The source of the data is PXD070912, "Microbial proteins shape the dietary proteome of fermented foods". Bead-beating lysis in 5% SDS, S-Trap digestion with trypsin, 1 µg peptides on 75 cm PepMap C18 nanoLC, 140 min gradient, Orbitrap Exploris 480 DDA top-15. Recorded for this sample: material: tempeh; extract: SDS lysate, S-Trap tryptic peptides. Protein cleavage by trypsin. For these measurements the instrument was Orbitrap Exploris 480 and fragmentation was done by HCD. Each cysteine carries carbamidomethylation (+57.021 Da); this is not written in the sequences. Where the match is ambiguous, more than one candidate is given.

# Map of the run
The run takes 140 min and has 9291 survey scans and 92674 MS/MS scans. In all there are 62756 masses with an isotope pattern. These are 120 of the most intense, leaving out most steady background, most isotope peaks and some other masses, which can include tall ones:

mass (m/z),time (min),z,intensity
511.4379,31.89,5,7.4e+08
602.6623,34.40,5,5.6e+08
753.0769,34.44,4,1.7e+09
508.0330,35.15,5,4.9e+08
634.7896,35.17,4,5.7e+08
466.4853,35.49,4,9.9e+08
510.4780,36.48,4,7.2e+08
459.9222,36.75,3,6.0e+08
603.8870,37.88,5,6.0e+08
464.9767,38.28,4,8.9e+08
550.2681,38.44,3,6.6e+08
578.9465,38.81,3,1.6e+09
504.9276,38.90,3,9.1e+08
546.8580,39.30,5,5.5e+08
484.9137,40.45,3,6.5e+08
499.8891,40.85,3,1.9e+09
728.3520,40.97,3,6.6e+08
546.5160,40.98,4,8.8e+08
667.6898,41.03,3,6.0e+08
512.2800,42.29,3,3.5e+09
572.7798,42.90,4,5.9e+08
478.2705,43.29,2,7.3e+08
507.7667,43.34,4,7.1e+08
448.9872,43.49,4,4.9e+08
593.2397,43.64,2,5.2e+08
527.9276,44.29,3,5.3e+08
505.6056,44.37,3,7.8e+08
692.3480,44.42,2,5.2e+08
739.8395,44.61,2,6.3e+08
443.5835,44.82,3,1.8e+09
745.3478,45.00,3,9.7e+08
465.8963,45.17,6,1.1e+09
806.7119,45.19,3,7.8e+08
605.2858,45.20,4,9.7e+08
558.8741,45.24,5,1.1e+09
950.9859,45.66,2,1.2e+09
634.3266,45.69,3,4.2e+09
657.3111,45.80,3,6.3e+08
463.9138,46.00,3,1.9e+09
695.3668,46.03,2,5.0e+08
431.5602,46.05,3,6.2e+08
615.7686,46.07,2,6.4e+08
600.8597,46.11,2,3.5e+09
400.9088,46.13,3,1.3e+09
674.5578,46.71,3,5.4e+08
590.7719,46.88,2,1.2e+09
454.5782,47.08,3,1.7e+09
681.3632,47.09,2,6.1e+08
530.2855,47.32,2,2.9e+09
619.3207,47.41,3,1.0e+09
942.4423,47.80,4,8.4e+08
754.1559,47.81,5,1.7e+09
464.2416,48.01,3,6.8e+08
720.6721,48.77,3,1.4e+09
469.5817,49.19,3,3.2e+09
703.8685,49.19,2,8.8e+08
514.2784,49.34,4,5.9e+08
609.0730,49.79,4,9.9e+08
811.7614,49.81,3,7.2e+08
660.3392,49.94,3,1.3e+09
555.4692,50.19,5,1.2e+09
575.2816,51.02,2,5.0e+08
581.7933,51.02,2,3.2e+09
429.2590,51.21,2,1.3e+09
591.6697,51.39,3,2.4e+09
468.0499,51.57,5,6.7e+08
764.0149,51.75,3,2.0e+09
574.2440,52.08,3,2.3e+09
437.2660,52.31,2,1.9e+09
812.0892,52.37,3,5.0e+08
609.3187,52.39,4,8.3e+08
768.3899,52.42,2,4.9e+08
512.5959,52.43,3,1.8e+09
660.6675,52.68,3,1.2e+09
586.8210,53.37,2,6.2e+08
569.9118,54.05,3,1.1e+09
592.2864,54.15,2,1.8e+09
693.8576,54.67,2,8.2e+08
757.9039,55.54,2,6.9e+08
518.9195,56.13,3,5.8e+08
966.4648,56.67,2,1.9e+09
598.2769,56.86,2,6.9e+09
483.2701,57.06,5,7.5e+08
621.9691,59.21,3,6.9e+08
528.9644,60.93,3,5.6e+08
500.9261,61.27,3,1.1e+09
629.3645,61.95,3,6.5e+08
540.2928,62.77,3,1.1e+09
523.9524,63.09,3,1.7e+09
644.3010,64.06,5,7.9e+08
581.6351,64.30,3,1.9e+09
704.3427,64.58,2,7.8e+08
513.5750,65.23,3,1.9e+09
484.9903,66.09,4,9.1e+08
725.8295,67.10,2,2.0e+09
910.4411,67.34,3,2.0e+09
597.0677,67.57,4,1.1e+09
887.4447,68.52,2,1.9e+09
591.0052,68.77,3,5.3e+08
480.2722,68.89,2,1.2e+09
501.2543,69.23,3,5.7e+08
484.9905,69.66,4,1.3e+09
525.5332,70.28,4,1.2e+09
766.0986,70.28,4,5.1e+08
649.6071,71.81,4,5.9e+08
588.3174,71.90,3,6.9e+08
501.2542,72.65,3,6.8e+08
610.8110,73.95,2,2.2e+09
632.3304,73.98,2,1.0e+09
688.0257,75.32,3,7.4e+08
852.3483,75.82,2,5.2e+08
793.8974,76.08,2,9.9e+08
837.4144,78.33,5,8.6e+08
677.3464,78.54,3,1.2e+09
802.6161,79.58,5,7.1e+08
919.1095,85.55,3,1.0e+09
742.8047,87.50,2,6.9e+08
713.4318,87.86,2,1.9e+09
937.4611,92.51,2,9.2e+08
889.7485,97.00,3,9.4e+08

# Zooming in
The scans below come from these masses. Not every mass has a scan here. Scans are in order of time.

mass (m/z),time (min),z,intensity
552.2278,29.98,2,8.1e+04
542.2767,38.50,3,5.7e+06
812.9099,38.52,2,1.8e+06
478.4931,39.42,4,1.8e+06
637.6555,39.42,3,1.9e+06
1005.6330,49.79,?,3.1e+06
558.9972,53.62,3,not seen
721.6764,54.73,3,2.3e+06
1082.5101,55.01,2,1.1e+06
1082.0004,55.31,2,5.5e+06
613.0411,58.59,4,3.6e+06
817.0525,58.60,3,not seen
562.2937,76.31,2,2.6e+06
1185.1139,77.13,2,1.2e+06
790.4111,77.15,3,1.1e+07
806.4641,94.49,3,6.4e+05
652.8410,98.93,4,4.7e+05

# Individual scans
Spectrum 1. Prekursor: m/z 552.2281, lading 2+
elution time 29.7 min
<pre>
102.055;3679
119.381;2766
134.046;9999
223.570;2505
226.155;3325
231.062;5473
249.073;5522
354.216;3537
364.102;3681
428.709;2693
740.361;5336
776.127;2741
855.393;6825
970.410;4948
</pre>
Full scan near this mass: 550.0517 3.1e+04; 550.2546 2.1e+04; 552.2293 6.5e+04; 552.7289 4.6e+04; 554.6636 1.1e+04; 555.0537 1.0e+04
Ions assigned:
134.046	y_1
249.073	y_2
364.102	y_3
226.155	b_2
354.216	b_3
740.361	b_6
855.393	b_7
970.410	b_8
231.062	y_2-18
102.055	imm. E
Suggested sequence: KPQQEEDDD
Probability: 0.98
Not ruled out: n/a

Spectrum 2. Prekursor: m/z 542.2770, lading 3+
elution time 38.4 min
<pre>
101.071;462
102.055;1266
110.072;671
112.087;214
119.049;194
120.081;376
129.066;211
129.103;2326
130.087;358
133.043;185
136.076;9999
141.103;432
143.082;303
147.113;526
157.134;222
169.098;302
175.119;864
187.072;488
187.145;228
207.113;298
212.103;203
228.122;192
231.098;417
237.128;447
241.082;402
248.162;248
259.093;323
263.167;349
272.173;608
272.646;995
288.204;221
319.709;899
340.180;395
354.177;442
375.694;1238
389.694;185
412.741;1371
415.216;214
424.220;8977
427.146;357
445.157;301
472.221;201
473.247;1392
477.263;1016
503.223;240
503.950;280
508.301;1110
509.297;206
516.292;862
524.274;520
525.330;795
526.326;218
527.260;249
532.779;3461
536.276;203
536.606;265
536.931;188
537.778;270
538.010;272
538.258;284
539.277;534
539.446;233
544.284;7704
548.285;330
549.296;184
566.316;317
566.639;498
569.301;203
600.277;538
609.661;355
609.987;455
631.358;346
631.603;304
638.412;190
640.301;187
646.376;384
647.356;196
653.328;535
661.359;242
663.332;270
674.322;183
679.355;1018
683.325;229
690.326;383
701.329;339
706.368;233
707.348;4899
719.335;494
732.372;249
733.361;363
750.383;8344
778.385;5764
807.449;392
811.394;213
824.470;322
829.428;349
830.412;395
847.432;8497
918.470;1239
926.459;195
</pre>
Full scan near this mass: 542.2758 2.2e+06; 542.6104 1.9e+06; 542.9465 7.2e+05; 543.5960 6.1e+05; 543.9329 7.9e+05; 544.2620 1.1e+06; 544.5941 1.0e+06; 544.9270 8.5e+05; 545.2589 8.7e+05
Ions assigned:
147.113	y_1
248.162	y_2
653.328	y_5
750.383	y_6
375.694	y_6^2
847.432	y_7
424.220	y_7^2
918.470	y_8
473.247	b_4
237.128	b_4^2
544.284	b_5
272.646	b_5^2
707.348	b_6
354.177	b_6^2
778.385	b_7
389.694	b_7^2
129.103	y_1-18
130.087	y_1-17
732.372	y_6-18
829.428	y_7-18
830.412	y_7-17
415.216	y_7-18^2
228.122	b_4-18^2
527.260	b_5-17
690.326	b_6-17
516.292	a_5
679.355	a_6
536.276	precursor-18^3
141.103	int. AP-28
169.098	int. AP
212.103	int. PN
472.221	int. PPNY
503.223	int. PNYQ
600.277	int. PPNYQ
701.329	int. PPNYQT
101.071	imm. Q
112.087	imm. R-17
136.076	imm. Y
536.606	precursor-18^3 isotope
Suggested sequence: RTSQAYAPPNYQTK
Probability: 0.99
Not ruled out: n/a

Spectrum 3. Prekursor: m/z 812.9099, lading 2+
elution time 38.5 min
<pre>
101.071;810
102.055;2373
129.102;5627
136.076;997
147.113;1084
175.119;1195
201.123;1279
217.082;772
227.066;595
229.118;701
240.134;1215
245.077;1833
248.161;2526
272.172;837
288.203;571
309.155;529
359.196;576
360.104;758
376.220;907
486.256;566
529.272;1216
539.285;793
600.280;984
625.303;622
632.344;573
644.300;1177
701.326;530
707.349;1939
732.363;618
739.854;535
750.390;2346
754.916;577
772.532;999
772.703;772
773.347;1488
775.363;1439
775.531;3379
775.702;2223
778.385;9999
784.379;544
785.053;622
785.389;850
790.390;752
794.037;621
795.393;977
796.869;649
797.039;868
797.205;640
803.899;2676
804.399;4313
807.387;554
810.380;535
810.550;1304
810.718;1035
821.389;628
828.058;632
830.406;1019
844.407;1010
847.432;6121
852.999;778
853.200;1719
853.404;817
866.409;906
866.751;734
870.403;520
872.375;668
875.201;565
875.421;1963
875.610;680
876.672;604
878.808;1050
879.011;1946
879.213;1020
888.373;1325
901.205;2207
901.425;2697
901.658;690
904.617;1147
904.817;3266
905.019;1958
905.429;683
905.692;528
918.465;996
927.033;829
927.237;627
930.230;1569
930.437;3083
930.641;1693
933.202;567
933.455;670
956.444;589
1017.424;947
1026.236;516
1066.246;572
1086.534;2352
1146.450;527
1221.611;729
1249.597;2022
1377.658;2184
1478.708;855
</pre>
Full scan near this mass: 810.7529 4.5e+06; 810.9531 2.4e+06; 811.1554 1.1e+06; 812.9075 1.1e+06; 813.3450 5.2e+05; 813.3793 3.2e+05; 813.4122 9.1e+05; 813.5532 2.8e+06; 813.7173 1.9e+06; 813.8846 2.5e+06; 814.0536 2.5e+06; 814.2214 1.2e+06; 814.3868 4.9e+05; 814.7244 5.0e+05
Same neutral mass as scan 2, in a different charge state and at about the same time. The peaks in common include that scan's b_6, b_7, y_1, y_2, y_7 and y_8.
Ions assigned:
147.113	y_1
248.161	y_2
376.220	y_3
539.285	y_4
847.432	y_7
918.465	y_8
707.349	b_6
778.385	b_7
1086.534	b_10
1249.597	b_11
625.303	b_11^2
1377.658	b_12
1478.708	b_13
739.854	b_13^2
129.102	y_1-18
359.196	y_3-17
732.363	y_6-18
830.406	y_7-17
750.390	a_7
1221.611	a_11
803.899	precursor-18^2
804.399	precursor-17^2
309.155	int. PPN
600.280	int. PPNYQ
701.326	int. PPNYQT
101.071	imm. Q
136.076	imm. Y
Suggested sequence: RTSQAYAPPNYQTK
Probability: 0.99
Not ruled out: n/a

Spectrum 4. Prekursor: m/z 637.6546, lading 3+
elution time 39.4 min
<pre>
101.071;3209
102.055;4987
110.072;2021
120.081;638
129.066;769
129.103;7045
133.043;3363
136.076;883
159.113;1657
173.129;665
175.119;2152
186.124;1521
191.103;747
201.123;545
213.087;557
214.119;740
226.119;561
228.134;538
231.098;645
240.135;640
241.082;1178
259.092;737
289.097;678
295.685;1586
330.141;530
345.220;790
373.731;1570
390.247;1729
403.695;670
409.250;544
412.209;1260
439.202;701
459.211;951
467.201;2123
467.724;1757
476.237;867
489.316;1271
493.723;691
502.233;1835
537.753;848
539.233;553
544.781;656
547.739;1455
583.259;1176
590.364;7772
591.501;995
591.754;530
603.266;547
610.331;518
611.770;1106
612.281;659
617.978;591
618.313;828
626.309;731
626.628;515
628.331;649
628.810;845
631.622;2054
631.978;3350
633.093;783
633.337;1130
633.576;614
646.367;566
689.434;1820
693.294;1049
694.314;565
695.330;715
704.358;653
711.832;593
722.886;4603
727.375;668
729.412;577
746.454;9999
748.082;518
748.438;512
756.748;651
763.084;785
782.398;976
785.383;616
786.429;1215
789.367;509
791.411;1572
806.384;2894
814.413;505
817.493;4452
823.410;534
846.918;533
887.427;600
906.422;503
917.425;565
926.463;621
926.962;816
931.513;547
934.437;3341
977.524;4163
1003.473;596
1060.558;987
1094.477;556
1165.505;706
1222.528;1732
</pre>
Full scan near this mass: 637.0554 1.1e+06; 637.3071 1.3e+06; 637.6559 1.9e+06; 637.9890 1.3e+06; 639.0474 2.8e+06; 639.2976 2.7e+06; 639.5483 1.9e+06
Ions assigned:
175.119	y_1
390.247	y_3
489.316	y_4
590.364	y_5
295.685	y_5^2
689.434	y_6
345.220	y_6^2
746.454	y_7
373.731	y_7^2
817.493	y_8
409.250	y_8^2
977.524	y_9
722.886	y_13^2
791.411	y_14^2
330.141	b_3
467.201	b_4
693.294	b_6
806.384	b_7
403.695	b_7^2
934.437	b_8
467.724	b_8^2
1094.477	b_9
547.739	b_9^2
1165.505	b_10
583.259	b_10^2
1222.528	b_11
611.770	b_11^2
711.832	b_13^2
544.781	y_10-17^2
459.211	b_8-17^2
631.978	precursor-17^3
129.066	int. AG
173.129	int. VT-28
201.123	int. VT
228.134	int. AGV
289.097	int. QC
101.071	imm. Q
102.055	imm. E
110.072	imm. H
133.043	imm. C(cam)
Suggested sequence: NSQHPELQCAGVTVSKR
Probability: 0.99
Not ruled out: n/a

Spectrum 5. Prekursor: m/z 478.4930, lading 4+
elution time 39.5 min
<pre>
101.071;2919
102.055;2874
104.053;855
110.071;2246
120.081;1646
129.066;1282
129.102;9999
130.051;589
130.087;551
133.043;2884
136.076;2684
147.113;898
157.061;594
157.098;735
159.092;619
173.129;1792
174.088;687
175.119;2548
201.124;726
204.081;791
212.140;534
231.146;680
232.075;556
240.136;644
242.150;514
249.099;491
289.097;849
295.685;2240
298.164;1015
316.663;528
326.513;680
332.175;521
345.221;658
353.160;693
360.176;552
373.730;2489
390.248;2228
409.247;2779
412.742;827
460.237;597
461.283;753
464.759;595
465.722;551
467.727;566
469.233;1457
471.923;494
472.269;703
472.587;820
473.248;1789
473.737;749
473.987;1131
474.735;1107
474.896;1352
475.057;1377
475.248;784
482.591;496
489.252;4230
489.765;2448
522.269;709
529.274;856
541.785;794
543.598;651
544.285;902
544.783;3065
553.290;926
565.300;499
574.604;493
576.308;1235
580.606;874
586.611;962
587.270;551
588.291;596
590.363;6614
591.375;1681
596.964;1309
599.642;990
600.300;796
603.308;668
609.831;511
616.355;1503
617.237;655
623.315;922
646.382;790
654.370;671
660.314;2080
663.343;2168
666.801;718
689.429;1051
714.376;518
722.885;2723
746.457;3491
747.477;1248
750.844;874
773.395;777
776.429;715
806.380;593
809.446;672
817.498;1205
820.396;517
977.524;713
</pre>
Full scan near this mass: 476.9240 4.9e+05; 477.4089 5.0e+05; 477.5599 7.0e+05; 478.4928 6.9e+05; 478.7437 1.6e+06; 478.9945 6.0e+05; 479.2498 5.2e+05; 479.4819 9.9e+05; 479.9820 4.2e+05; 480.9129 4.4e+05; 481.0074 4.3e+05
Same neutral mass as scan 4, in a different charge state and at about the same time. Shared peaks include that scan's y_6, y_6^2, y_7, y_7^2, y_8, y_8^2, y_9 and y_13^2.
Ions assigned:
175.119	y_1
390.248	y_3
590.363	y_5
295.685	y_5^2
689.429	y_6
345.221	y_6^2
746.457	y_7
373.730	y_7^2
817.498	y_8
409.247	y_8^2
977.524	y_9
326.513	y_9^3
553.290	y_10^2
609.831	y_11^2
722.885	y_13^2
599.642	y_16^3
806.380	b_7
467.727	b_8^2
544.285	y_10-18^2
544.783	y_10-17^2
714.376	y_13-17^2
174.088	a_2
473.987	precursor-18^4
289.097	int. CAG
353.160	int. SQH
101.071	imm. Q
102.055	imm. E
110.071	imm. H
133.043	imm. C(cam)
Suggested sequence: NSQHPELQCAGVTVSKR
Probability: 0.99
Not ruled out: n/a

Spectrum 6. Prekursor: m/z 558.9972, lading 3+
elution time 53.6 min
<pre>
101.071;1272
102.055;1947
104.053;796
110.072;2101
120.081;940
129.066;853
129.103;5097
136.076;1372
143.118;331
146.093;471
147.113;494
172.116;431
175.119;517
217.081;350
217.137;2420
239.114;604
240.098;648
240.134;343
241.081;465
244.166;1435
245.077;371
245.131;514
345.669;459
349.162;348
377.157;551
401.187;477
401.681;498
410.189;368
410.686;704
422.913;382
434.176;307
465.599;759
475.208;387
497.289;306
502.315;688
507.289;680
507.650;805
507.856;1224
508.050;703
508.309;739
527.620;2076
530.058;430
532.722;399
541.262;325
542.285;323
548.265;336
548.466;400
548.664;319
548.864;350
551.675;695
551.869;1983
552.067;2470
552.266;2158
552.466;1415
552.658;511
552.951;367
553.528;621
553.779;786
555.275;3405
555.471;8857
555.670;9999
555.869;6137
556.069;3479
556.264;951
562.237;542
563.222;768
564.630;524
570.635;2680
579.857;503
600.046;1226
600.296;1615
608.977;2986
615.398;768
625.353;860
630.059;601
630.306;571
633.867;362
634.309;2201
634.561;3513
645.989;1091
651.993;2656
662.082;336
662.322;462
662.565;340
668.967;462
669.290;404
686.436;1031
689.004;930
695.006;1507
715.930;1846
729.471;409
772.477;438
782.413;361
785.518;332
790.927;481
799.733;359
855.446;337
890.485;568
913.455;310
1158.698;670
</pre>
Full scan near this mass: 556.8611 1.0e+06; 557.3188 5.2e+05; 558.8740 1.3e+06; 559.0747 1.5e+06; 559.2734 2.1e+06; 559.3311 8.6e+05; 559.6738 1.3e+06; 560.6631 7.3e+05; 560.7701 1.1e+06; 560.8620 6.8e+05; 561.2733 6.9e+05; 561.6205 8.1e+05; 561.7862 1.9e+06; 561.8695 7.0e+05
Ions assigned:
147.113	y_1
502.315	y_4
615.398	y_5
686.436	y_6
1158.698	y_10
579.857	y_10^2
890.485	b_8
129.103	y_1-18
101.071	imm. Q
104.053	imm. M
136.076	imm. Y
Suggested sequence: M[+15.9949]IAGKPLYVALAQRK
Probability: 0.85
Not ruled out: n/a

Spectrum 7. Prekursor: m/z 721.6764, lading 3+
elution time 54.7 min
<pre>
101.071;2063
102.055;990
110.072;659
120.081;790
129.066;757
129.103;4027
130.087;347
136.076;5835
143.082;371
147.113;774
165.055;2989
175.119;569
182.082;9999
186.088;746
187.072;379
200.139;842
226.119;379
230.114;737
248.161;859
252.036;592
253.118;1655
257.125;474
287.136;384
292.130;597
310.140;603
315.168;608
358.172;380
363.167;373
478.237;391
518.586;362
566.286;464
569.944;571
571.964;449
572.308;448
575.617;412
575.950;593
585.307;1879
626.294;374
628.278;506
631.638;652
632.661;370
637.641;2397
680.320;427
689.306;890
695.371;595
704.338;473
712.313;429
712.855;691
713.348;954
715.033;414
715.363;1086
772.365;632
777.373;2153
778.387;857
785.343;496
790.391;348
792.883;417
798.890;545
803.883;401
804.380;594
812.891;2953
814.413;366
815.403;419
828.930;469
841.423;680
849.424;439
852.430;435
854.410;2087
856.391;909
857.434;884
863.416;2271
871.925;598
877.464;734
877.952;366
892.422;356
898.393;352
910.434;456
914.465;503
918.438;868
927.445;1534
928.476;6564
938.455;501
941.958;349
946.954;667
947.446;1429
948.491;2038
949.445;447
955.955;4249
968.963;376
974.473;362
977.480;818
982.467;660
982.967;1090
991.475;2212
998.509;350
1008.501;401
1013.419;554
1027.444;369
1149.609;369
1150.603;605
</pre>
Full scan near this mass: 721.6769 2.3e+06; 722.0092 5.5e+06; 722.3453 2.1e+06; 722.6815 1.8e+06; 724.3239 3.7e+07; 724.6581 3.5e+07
Ions assigned:
182.082	y_1
253.118	y_2
310.140	y_3
200.139	b_2
315.168	b_3
785.343	b_7
856.391	b_8
712.855	b_13^2
777.373	b_14^2
812.891	b_15^2
863.416	b_16^2
927.445	b_17^2
955.955	b_18^2
991.475	b_19^2
292.130	y_3-18
704.338	b_13-17^2
803.883	b_15-18^2
804.380	b_15-17^2
854.410	b_16-18^2
918.438	b_17-18^2
946.954	b_18-18^2
947.446	b_18-17^2
982.467	b_19-18^2
982.967	b_19-17^2
129.066	int. GA
186.088	int. QG
230.114	int. TQ
257.125	int. AQG
287.136	int. TQG
358.172	int. ATQG
363.167	int. YAQ
101.071	imm. Q
102.055	imm. E
136.076	imm. Y
Suggested sequence: AKDYGSYAQGRINEATQGAY
Probability: 0.99
Not ruled out: n/a

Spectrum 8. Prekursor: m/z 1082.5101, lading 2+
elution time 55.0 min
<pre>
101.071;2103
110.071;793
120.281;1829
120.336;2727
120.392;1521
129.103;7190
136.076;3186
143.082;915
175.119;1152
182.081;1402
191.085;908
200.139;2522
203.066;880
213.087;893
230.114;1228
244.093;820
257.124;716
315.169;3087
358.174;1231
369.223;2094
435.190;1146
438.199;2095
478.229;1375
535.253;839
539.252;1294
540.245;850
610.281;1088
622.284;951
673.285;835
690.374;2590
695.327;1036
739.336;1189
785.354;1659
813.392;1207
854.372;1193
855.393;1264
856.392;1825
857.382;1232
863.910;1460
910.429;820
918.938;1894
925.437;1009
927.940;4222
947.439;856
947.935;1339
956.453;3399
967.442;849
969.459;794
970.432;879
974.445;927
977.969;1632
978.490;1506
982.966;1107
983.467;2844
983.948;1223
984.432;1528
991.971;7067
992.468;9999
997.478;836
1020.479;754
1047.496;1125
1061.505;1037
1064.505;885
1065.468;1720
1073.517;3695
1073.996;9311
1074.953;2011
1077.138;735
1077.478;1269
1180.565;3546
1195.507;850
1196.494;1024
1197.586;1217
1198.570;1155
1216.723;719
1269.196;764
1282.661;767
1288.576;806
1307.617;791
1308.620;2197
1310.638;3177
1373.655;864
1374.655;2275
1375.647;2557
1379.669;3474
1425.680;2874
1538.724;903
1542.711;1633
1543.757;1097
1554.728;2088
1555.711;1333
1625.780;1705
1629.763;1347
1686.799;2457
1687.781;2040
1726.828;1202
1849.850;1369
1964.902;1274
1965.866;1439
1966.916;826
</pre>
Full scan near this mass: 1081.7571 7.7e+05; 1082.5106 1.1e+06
Compared with scan 7, the neutral mass is about 1.00 Da heavier. The peaks in common include that scan's b_2, b_3, b_7, b_8 and y_1. Shifted by that mass, divided by the ion's charge: that scan's b_15^2 to 813.392, b_16^2 to 863.910, b_17^2 to 927.940, b_18^2 to 956.453, b_19^2 to 991.971.
Ions assigned:
182.081	y_1
438.199	y_4
539.252	y_5
610.281	y_6
739.336	y_7
854.372	y_8
967.442	y_9
1180.565	y_11
1308.620	y_12
1379.669	y_13
1542.711	y_14
1629.763	y_15
1686.799	y_16
1849.850	y_17
925.437	y_17^2
200.139	b_2
315.169	b_3
478.229	b_4
535.253	b_5
622.284	b_6
785.354	b_7
856.392	b_8
984.432	b_9
1197.586	b_11
1310.638	b_12
1425.680	b_13
1554.728	b_14
1625.780	b_15
813.392	b_15^2
1726.828	b_16
863.910	b_16^2
927.940	b_17^2
956.453	b_18^2
991.971	b_19^2
974.445	y_18-17^2
855.393	b_16-17^2
918.938	b_17-18^2
947.439	b_18-18^2
947.935	b_18-17^2
1964.902	b_19-18
1965.866	b_19-17
982.966	b_19-18^2
983.467	b_19-17^2
1282.661	a_12
1073.517	precursor-18^2
1073.996	precursor-17^2
230.114	int. TQ
257.124	int. AQG
358.174	int. ATQG
101.071	imm. Q
136.076	imm. Y
992.468	b_19^2 isotope
Suggested sequence: AKDYGSYAQGRIN[+0.9840]EATQGAY
Probability: 0.98
Not ruled out: n/a

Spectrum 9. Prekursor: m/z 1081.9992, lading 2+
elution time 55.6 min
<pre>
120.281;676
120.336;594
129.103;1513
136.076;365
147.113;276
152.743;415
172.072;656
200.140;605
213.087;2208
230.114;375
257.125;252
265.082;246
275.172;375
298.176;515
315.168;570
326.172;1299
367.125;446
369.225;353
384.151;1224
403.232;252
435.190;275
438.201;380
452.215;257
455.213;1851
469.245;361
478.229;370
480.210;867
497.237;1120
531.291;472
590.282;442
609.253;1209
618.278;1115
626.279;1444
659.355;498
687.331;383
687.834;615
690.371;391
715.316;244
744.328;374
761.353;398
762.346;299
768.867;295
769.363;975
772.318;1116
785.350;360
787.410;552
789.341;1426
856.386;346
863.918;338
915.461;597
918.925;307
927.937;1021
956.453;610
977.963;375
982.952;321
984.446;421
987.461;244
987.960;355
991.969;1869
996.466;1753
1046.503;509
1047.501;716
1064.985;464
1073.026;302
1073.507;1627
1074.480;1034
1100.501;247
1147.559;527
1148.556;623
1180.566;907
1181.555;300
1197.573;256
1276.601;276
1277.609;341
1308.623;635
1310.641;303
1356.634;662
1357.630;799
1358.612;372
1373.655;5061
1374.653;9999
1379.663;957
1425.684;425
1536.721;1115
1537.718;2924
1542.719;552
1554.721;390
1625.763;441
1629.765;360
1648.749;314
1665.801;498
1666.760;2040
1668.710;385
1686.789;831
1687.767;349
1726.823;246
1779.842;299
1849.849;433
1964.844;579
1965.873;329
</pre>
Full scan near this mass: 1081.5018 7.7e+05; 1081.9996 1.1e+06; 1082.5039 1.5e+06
The same neutral mass as scan 7, in a different charge state. The peaks in common include that scan's b_2, b_3, b_7 and b_8.
Ions assigned:
438.201	y_4
1046.503	y_19^2
200.140	b_2
315.168	b_3
478.229	b_4
785.350	b_7
856.386	b_8
984.446	b_9
1197.573	b_11
1310.641	b_12
1536.721	b_14-17
768.867	b_14-17^2
918.925	b_17-17^2
982.952	b_19-17^2
956.453	a_9
1073.507	precursor-17^2
136.076	imm. Y
Suggested sequence: AKDYGSYAQGRINEATQGAY
Probability: 0.90
Not ruled out: n/a

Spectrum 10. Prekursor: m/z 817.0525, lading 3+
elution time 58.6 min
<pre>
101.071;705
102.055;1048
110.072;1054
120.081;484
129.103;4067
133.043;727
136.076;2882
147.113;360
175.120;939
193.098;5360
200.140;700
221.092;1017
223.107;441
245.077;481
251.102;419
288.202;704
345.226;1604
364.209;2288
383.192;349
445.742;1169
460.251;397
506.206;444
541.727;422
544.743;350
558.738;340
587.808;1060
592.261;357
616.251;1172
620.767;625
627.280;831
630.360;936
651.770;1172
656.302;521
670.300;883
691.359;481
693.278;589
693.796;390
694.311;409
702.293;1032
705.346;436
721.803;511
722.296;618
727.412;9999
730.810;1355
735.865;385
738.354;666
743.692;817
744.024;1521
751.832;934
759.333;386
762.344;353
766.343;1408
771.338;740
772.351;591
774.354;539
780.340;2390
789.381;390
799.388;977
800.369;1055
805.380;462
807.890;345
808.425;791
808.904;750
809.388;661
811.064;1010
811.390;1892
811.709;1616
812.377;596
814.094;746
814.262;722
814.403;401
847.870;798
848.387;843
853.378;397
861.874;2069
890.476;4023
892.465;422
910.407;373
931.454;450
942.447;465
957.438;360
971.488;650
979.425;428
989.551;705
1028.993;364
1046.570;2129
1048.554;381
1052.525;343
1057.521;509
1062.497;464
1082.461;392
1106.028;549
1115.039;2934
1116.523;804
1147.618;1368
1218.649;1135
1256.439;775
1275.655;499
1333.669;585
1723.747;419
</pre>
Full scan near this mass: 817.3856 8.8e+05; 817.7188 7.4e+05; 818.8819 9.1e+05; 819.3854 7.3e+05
Ions assigned:
175.120	y_1
345.226	y_3
460.251	y_4
630.360	y_6
727.412	y_7
364.209	y_7^2
890.476	y_8
445.742	y_8^2
989.551	y_9
1046.570	y_10
1147.618	y_11
1218.649	y_12
1333.669	y_13
735.865	y_14^2
971.488	y_18^2
1028.993	y_19^2
1057.521	y_20^2
705.346	y_20^3
1115.039	y_21^2
743.692	y_21^3
221.092	b_2
979.425	b_9
558.738	b_10^2
616.251	b_11^2
651.770	b_12^2
702.293	b_13^2
730.810	b_14^2
780.340	b_15^2
861.874	b_16^2
910.407	b_17^2
1106.028	y_21-18^2
693.278	b_13-18^2
721.803	b_14-18^2
722.296	b_14-17^2
771.338	b_15-18^2
193.098	a_2
811.390	precursor-17^3
383.192	int. PGID
101.071	imm. Q
110.072	imm. H
136.076	imm. Y
744.024	y_21^3 isotope
Suggested sequence: GYDGDTNKQHDATGVYPGIDIGR
Probability: 0.99
Not ruled out: n/a

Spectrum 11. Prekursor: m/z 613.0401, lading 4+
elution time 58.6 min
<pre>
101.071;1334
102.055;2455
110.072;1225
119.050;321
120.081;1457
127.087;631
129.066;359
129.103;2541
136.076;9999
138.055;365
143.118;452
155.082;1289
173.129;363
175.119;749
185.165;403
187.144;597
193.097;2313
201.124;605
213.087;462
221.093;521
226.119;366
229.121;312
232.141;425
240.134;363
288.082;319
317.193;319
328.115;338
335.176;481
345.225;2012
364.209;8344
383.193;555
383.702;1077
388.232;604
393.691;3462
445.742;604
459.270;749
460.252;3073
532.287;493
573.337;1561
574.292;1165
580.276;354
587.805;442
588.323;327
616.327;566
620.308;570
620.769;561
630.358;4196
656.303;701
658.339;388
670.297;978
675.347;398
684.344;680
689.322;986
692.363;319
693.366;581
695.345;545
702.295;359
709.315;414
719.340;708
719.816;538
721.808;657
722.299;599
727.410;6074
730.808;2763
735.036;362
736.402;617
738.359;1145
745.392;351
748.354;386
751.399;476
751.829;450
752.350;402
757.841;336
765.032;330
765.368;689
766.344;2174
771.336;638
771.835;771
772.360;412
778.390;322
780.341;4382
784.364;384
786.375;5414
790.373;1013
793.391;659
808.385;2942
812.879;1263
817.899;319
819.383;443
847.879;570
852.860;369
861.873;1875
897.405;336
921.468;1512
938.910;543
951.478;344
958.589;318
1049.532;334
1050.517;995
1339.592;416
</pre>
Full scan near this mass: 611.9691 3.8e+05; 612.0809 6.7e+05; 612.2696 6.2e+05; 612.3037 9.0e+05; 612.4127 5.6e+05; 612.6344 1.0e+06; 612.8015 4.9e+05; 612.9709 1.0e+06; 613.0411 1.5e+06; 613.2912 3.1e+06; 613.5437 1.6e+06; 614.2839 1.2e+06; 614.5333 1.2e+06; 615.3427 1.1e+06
The same neutral mass as scan 10, in a different charge state and at about the same time. Shared peaks include that scan's b_16^2, y_1, y_3, y_4, y_6, y_7, y_7^2 and y_8^2.
Ions assigned:
175.119	y_1
232.141	y_2
345.225	y_3
460.252	y_4
573.337	y_5
630.358	y_6
727.410	y_7
364.209	y_7^2
445.742	y_8^2
221.093	b_2
702.295	b_13^2
730.808	b_14^2
780.341	b_15^2
861.873	b_16^2
938.910	b_18^2
658.339	y_13-18^2
721.808	b_14-18^2
722.299	b_14-17^2
771.336	b_15-18^2
771.835	b_15-17^2
852.860	b_16-18^2
193.097	a_2
127.087	int. PG-28
155.082	int. PG
288.082	int. DGD
383.193	int. PGID
101.071	imm. Q
110.072	imm. H
136.076	imm. Y
Suggested sequence: GYDGDTNKQHDATGVYPGIDIGR
Probability: 0.99
Not ruled out: n/a
Another precursor seems to contribute: EVIHDVDIQPDDAAAAR, 3+, precursor 612.30. Ions: b_2 229.121, y_3 317.193, y_4 388.232, y_5 459.270, y_6 574.292, y_7 689.322, y_8 786.375, b_7 808.385, b_8 921.468, b_9 1049.532

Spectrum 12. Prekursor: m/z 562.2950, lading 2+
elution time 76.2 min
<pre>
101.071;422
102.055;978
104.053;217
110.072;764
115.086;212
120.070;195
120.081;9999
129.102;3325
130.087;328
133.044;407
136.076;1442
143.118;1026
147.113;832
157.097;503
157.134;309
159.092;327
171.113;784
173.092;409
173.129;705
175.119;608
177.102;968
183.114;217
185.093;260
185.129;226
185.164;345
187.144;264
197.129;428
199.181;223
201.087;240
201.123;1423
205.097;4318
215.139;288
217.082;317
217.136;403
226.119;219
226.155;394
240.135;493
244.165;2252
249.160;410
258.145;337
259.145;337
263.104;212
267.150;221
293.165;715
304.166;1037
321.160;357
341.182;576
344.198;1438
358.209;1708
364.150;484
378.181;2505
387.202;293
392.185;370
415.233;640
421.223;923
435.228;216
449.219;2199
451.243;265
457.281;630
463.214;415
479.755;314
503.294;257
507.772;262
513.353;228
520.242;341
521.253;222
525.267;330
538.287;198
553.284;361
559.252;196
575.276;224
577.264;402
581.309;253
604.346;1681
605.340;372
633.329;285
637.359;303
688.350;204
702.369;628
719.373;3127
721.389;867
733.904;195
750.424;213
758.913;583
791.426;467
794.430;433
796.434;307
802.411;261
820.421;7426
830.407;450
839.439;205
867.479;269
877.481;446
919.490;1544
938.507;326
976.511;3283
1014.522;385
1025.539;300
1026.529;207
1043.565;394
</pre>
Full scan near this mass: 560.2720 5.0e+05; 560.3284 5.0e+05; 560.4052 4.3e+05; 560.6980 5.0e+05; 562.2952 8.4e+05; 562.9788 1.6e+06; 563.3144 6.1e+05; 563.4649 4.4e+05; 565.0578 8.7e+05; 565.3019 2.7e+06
Ions assigned:
147.113	y_1
244.165	y_2
358.209	y_3
457.281	y_4
604.346	y_5
719.373	y_6
820.421	y_7
919.490	y_8
976.511	y_9
205.097	b_2
304.166	b_3
520.242	b_5
129.102	y_1-18
130.087	y_1-17
226.155	y_2-18
341.182	y_3-17
802.411	y_7-18
451.243	y_8-18^2
479.755	y_9-18^2
387.202	b_4-18
177.102	a_2
553.284	precursor-18^2
157.097	int. GV
173.129	int. VT-28
183.114	int. VT-18
201.123	int. VT
217.082	int. TD
240.135	int. GVT-18
258.145	int. GVT
263.104	int. DF
364.150	int. TDF
120.081	imm. F
Suggested sequence: FGVTDFVNPK
Probability: 0.99
Not ruled out: n/a
Another precursor seems to contribute: VALLEFHGVPVYQSK, 3+, precursor 562.98. Ions: b_2 171.113, y_4 525.267, y_6 721.389, b_8 867.479, y_8 877.481

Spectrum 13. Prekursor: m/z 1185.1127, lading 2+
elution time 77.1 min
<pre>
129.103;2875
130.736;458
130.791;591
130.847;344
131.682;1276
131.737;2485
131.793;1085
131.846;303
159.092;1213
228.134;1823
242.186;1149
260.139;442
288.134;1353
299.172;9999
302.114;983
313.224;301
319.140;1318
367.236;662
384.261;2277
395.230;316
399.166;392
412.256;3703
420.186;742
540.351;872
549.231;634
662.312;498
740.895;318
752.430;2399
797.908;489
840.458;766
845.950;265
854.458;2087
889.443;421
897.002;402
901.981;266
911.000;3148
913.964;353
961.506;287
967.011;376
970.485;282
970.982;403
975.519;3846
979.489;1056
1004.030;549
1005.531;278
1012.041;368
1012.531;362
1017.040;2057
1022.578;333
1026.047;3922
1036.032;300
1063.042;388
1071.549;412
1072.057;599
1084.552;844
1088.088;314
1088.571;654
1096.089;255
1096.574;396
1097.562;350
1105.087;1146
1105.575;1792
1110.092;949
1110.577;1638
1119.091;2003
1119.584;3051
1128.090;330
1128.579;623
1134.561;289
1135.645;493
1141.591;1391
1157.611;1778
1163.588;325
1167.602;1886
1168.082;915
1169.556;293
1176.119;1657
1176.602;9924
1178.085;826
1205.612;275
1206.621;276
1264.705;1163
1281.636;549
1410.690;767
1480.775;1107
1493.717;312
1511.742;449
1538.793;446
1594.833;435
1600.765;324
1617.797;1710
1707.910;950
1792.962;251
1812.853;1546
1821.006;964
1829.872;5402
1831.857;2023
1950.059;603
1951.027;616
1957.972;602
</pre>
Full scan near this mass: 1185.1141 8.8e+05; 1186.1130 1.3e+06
Ions assigned:
319.140	y_2
420.186	y_3
549.231	y_4
662.312	y_5
889.443	y_8
1617.797	y_14
1829.872	y_16
1957.972	y_17
979.489	y_17^2
1036.032	y_18^2
1071.549	y_19^2
1128.579	y_20^2
228.134	b_2
299.172	b_3
412.256	b_4
540.351	b_5
752.430	b_7
1022.578	b_9
1135.645	b_10
1264.705	b_11
1480.775	b_13
740.895	b_13^2
1594.833	b_15
797.908	b_15^2
1707.910	b_16
854.458	b_16^2
1821.006	b_17
911.000	b_17^2
1950.059	b_18
975.519	b_18^2
1026.047	b_19^2
1119.091	b_20^2
302.114	y_2-17
1600.765	y_14-17
1812.853	y_16-17
970.485	y_17-18^2
970.982	y_17-17^2
1063.042	y_19-17^2
395.230	b_4-17
845.950	b_16-17^2
901.981	b_17-18^2
967.011	b_18-17^2
1017.040	b_19-18^2
1110.092	b_20-18^2
1110.577	b_20-17^2
384.261	a_4
1176.119	precursor-18^2
1176.602	precursor-17^2
242.186	int. LK
260.139	int. TW-28
288.134	int. TW
313.224	int. ALK
159.092	imm. W
1072.057	y_19^2 isotope
1119.584	b_20^2 isotope
Suggested sequence: LNALKPDNRIESEGGLIETWN
Probability: 0.99
Not ruled out: n/a

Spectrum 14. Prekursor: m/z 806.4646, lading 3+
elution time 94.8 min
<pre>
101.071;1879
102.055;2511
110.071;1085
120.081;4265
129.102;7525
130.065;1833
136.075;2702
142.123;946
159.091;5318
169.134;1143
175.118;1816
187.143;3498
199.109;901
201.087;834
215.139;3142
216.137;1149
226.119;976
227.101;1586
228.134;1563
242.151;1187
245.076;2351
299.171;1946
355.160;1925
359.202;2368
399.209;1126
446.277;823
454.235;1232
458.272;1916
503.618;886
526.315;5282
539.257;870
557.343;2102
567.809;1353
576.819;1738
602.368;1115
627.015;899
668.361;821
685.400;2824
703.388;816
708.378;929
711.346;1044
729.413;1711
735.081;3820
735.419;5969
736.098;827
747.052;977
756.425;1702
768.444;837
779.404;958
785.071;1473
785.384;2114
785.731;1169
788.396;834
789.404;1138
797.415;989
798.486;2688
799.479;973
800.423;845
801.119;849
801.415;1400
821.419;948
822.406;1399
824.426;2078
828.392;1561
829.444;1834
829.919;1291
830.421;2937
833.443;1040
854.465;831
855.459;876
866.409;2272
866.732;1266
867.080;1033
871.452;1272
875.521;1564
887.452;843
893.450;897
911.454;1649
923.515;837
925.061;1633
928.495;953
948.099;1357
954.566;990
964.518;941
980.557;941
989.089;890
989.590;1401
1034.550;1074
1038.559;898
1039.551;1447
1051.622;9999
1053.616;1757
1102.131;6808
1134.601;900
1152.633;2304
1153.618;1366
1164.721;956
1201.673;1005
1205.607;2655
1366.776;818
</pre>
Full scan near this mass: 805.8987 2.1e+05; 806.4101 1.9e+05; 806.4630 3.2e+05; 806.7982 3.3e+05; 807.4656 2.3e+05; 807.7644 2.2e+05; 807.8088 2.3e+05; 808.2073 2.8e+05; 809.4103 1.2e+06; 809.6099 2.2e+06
Ions assigned:
175.118	y_1
359.202	y_3
458.272	y_4
557.343	y_5
685.400	y_6
798.486	y_7
954.566	y_9
1051.622	y_10
526.315	y_10^2
1164.721	y_11
875.521	y_16^2
925.061	y_17^2
989.089	y_18^2
1053.616	y_19^2
1102.131	y_20^2
1152.633	y_21^2
215.139	b_2
668.361	b_6
797.415	b_7
1038.559	b_9
1366.776	b_12
980.557	b_18^2
779.404	b_7-18
187.143	a_2
355.160	int. PEQ
101.071	imm. Q
102.055	imm. E
989.590	y_18^2 isotope
Suggested sequence: LTPEQVEQISKLPGVLQVVPSR
Probability: 0.99
Not ruled out: n/a

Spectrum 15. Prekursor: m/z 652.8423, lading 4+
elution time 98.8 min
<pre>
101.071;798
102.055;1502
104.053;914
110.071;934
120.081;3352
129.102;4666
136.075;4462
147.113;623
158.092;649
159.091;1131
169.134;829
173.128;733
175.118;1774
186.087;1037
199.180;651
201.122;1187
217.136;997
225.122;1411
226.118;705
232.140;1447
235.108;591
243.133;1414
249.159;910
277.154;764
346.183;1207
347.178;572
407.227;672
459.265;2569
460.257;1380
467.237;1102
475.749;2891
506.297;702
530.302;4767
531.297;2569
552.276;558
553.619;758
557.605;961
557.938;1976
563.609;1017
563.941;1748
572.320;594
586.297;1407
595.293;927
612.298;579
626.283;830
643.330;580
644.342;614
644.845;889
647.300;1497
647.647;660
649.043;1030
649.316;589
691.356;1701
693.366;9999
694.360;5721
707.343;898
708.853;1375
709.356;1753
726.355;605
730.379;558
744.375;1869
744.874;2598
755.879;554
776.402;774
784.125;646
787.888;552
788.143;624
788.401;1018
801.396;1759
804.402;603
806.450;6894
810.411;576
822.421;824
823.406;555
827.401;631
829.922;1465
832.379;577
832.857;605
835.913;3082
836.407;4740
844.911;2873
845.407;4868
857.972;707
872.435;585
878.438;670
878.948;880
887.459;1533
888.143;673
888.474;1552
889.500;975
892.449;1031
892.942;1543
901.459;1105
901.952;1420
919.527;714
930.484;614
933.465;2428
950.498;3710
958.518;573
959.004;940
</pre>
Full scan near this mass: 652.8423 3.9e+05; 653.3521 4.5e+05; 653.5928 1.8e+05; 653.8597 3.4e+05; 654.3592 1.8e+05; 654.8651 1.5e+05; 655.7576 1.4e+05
Ions assigned:
175.118	y_1
232.140	y_2
346.183	y_3
459.265	y_4
530.302	y_5
693.366	y_6
806.450	y_7
919.527	y_8
959.004	y_17^2
691.356	b_6
788.401	b_7
595.293	b_10^2
708.853	b_12^2
744.375	b_13^2
801.396	b_14^2
844.911	b_15^2
563.609	b_15^3
901.459	b_16^2
158.092	y_1-17
644.342	y_12-18^2
901.952	y_16-17^2
226.118	b_2-17
835.913	b_15-18^2
836.407	b_15-17^2
892.449	b_16-18^2
892.942	b_16-17^2
173.128	int. SI-28
186.087	int. NA
201.122	int. SI
235.108	int. YA
249.159	int. IY-28
277.154	int. IY
726.355	int. PHYTLN
104.053	imm. M
110.071	imm. H
120.081	imm. F
136.075	imm. Y
563.941	b_15^3 isotope
644.845	y_12-18^2 isotope
709.356	b_12^2 isotope
744.874	b_13^2 isotope
845.407	b_15^2 isotope
Suggested sequence: KNAMFVPHYTLNANSIIYALNGR selected as M+1
Probability: 0.90
Not ruled out: n/a

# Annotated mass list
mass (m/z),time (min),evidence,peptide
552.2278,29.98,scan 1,KPQQEEDDD
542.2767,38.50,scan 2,RTSQAYAPPNYQTK
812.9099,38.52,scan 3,RTSQAYAPPNYQTK
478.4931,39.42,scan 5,NSQHPELQCAGVTVSKR
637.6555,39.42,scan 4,NSQHPELQCAGVTVSKR
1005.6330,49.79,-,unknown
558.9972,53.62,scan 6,M[+15.9949]IAGKPLYVALAQRK
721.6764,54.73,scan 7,AKDYGSYAQGRINEATQGAY
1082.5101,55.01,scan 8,AKDYGSYAQGRIN[+0.9840]EATQGAY
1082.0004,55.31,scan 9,AKDYGSYAQGRINEATQGAY
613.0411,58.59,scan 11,GYDGDTNKQHDATGVYPGIDIGR
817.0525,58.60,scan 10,GYDGDTNKQHDATGVYPGIDIGR
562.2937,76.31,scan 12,FGVTDFVNPK
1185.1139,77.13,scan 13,LNALKPDNRIESEGGLIETWN
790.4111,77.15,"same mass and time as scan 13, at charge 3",LNALKPDNRIESEGGLIETWN
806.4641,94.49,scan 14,LTPEQVEQISKLPGVLQVVPSR
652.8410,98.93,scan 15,KNAMFVPHYTLNANSIIYALNGR selected as M+1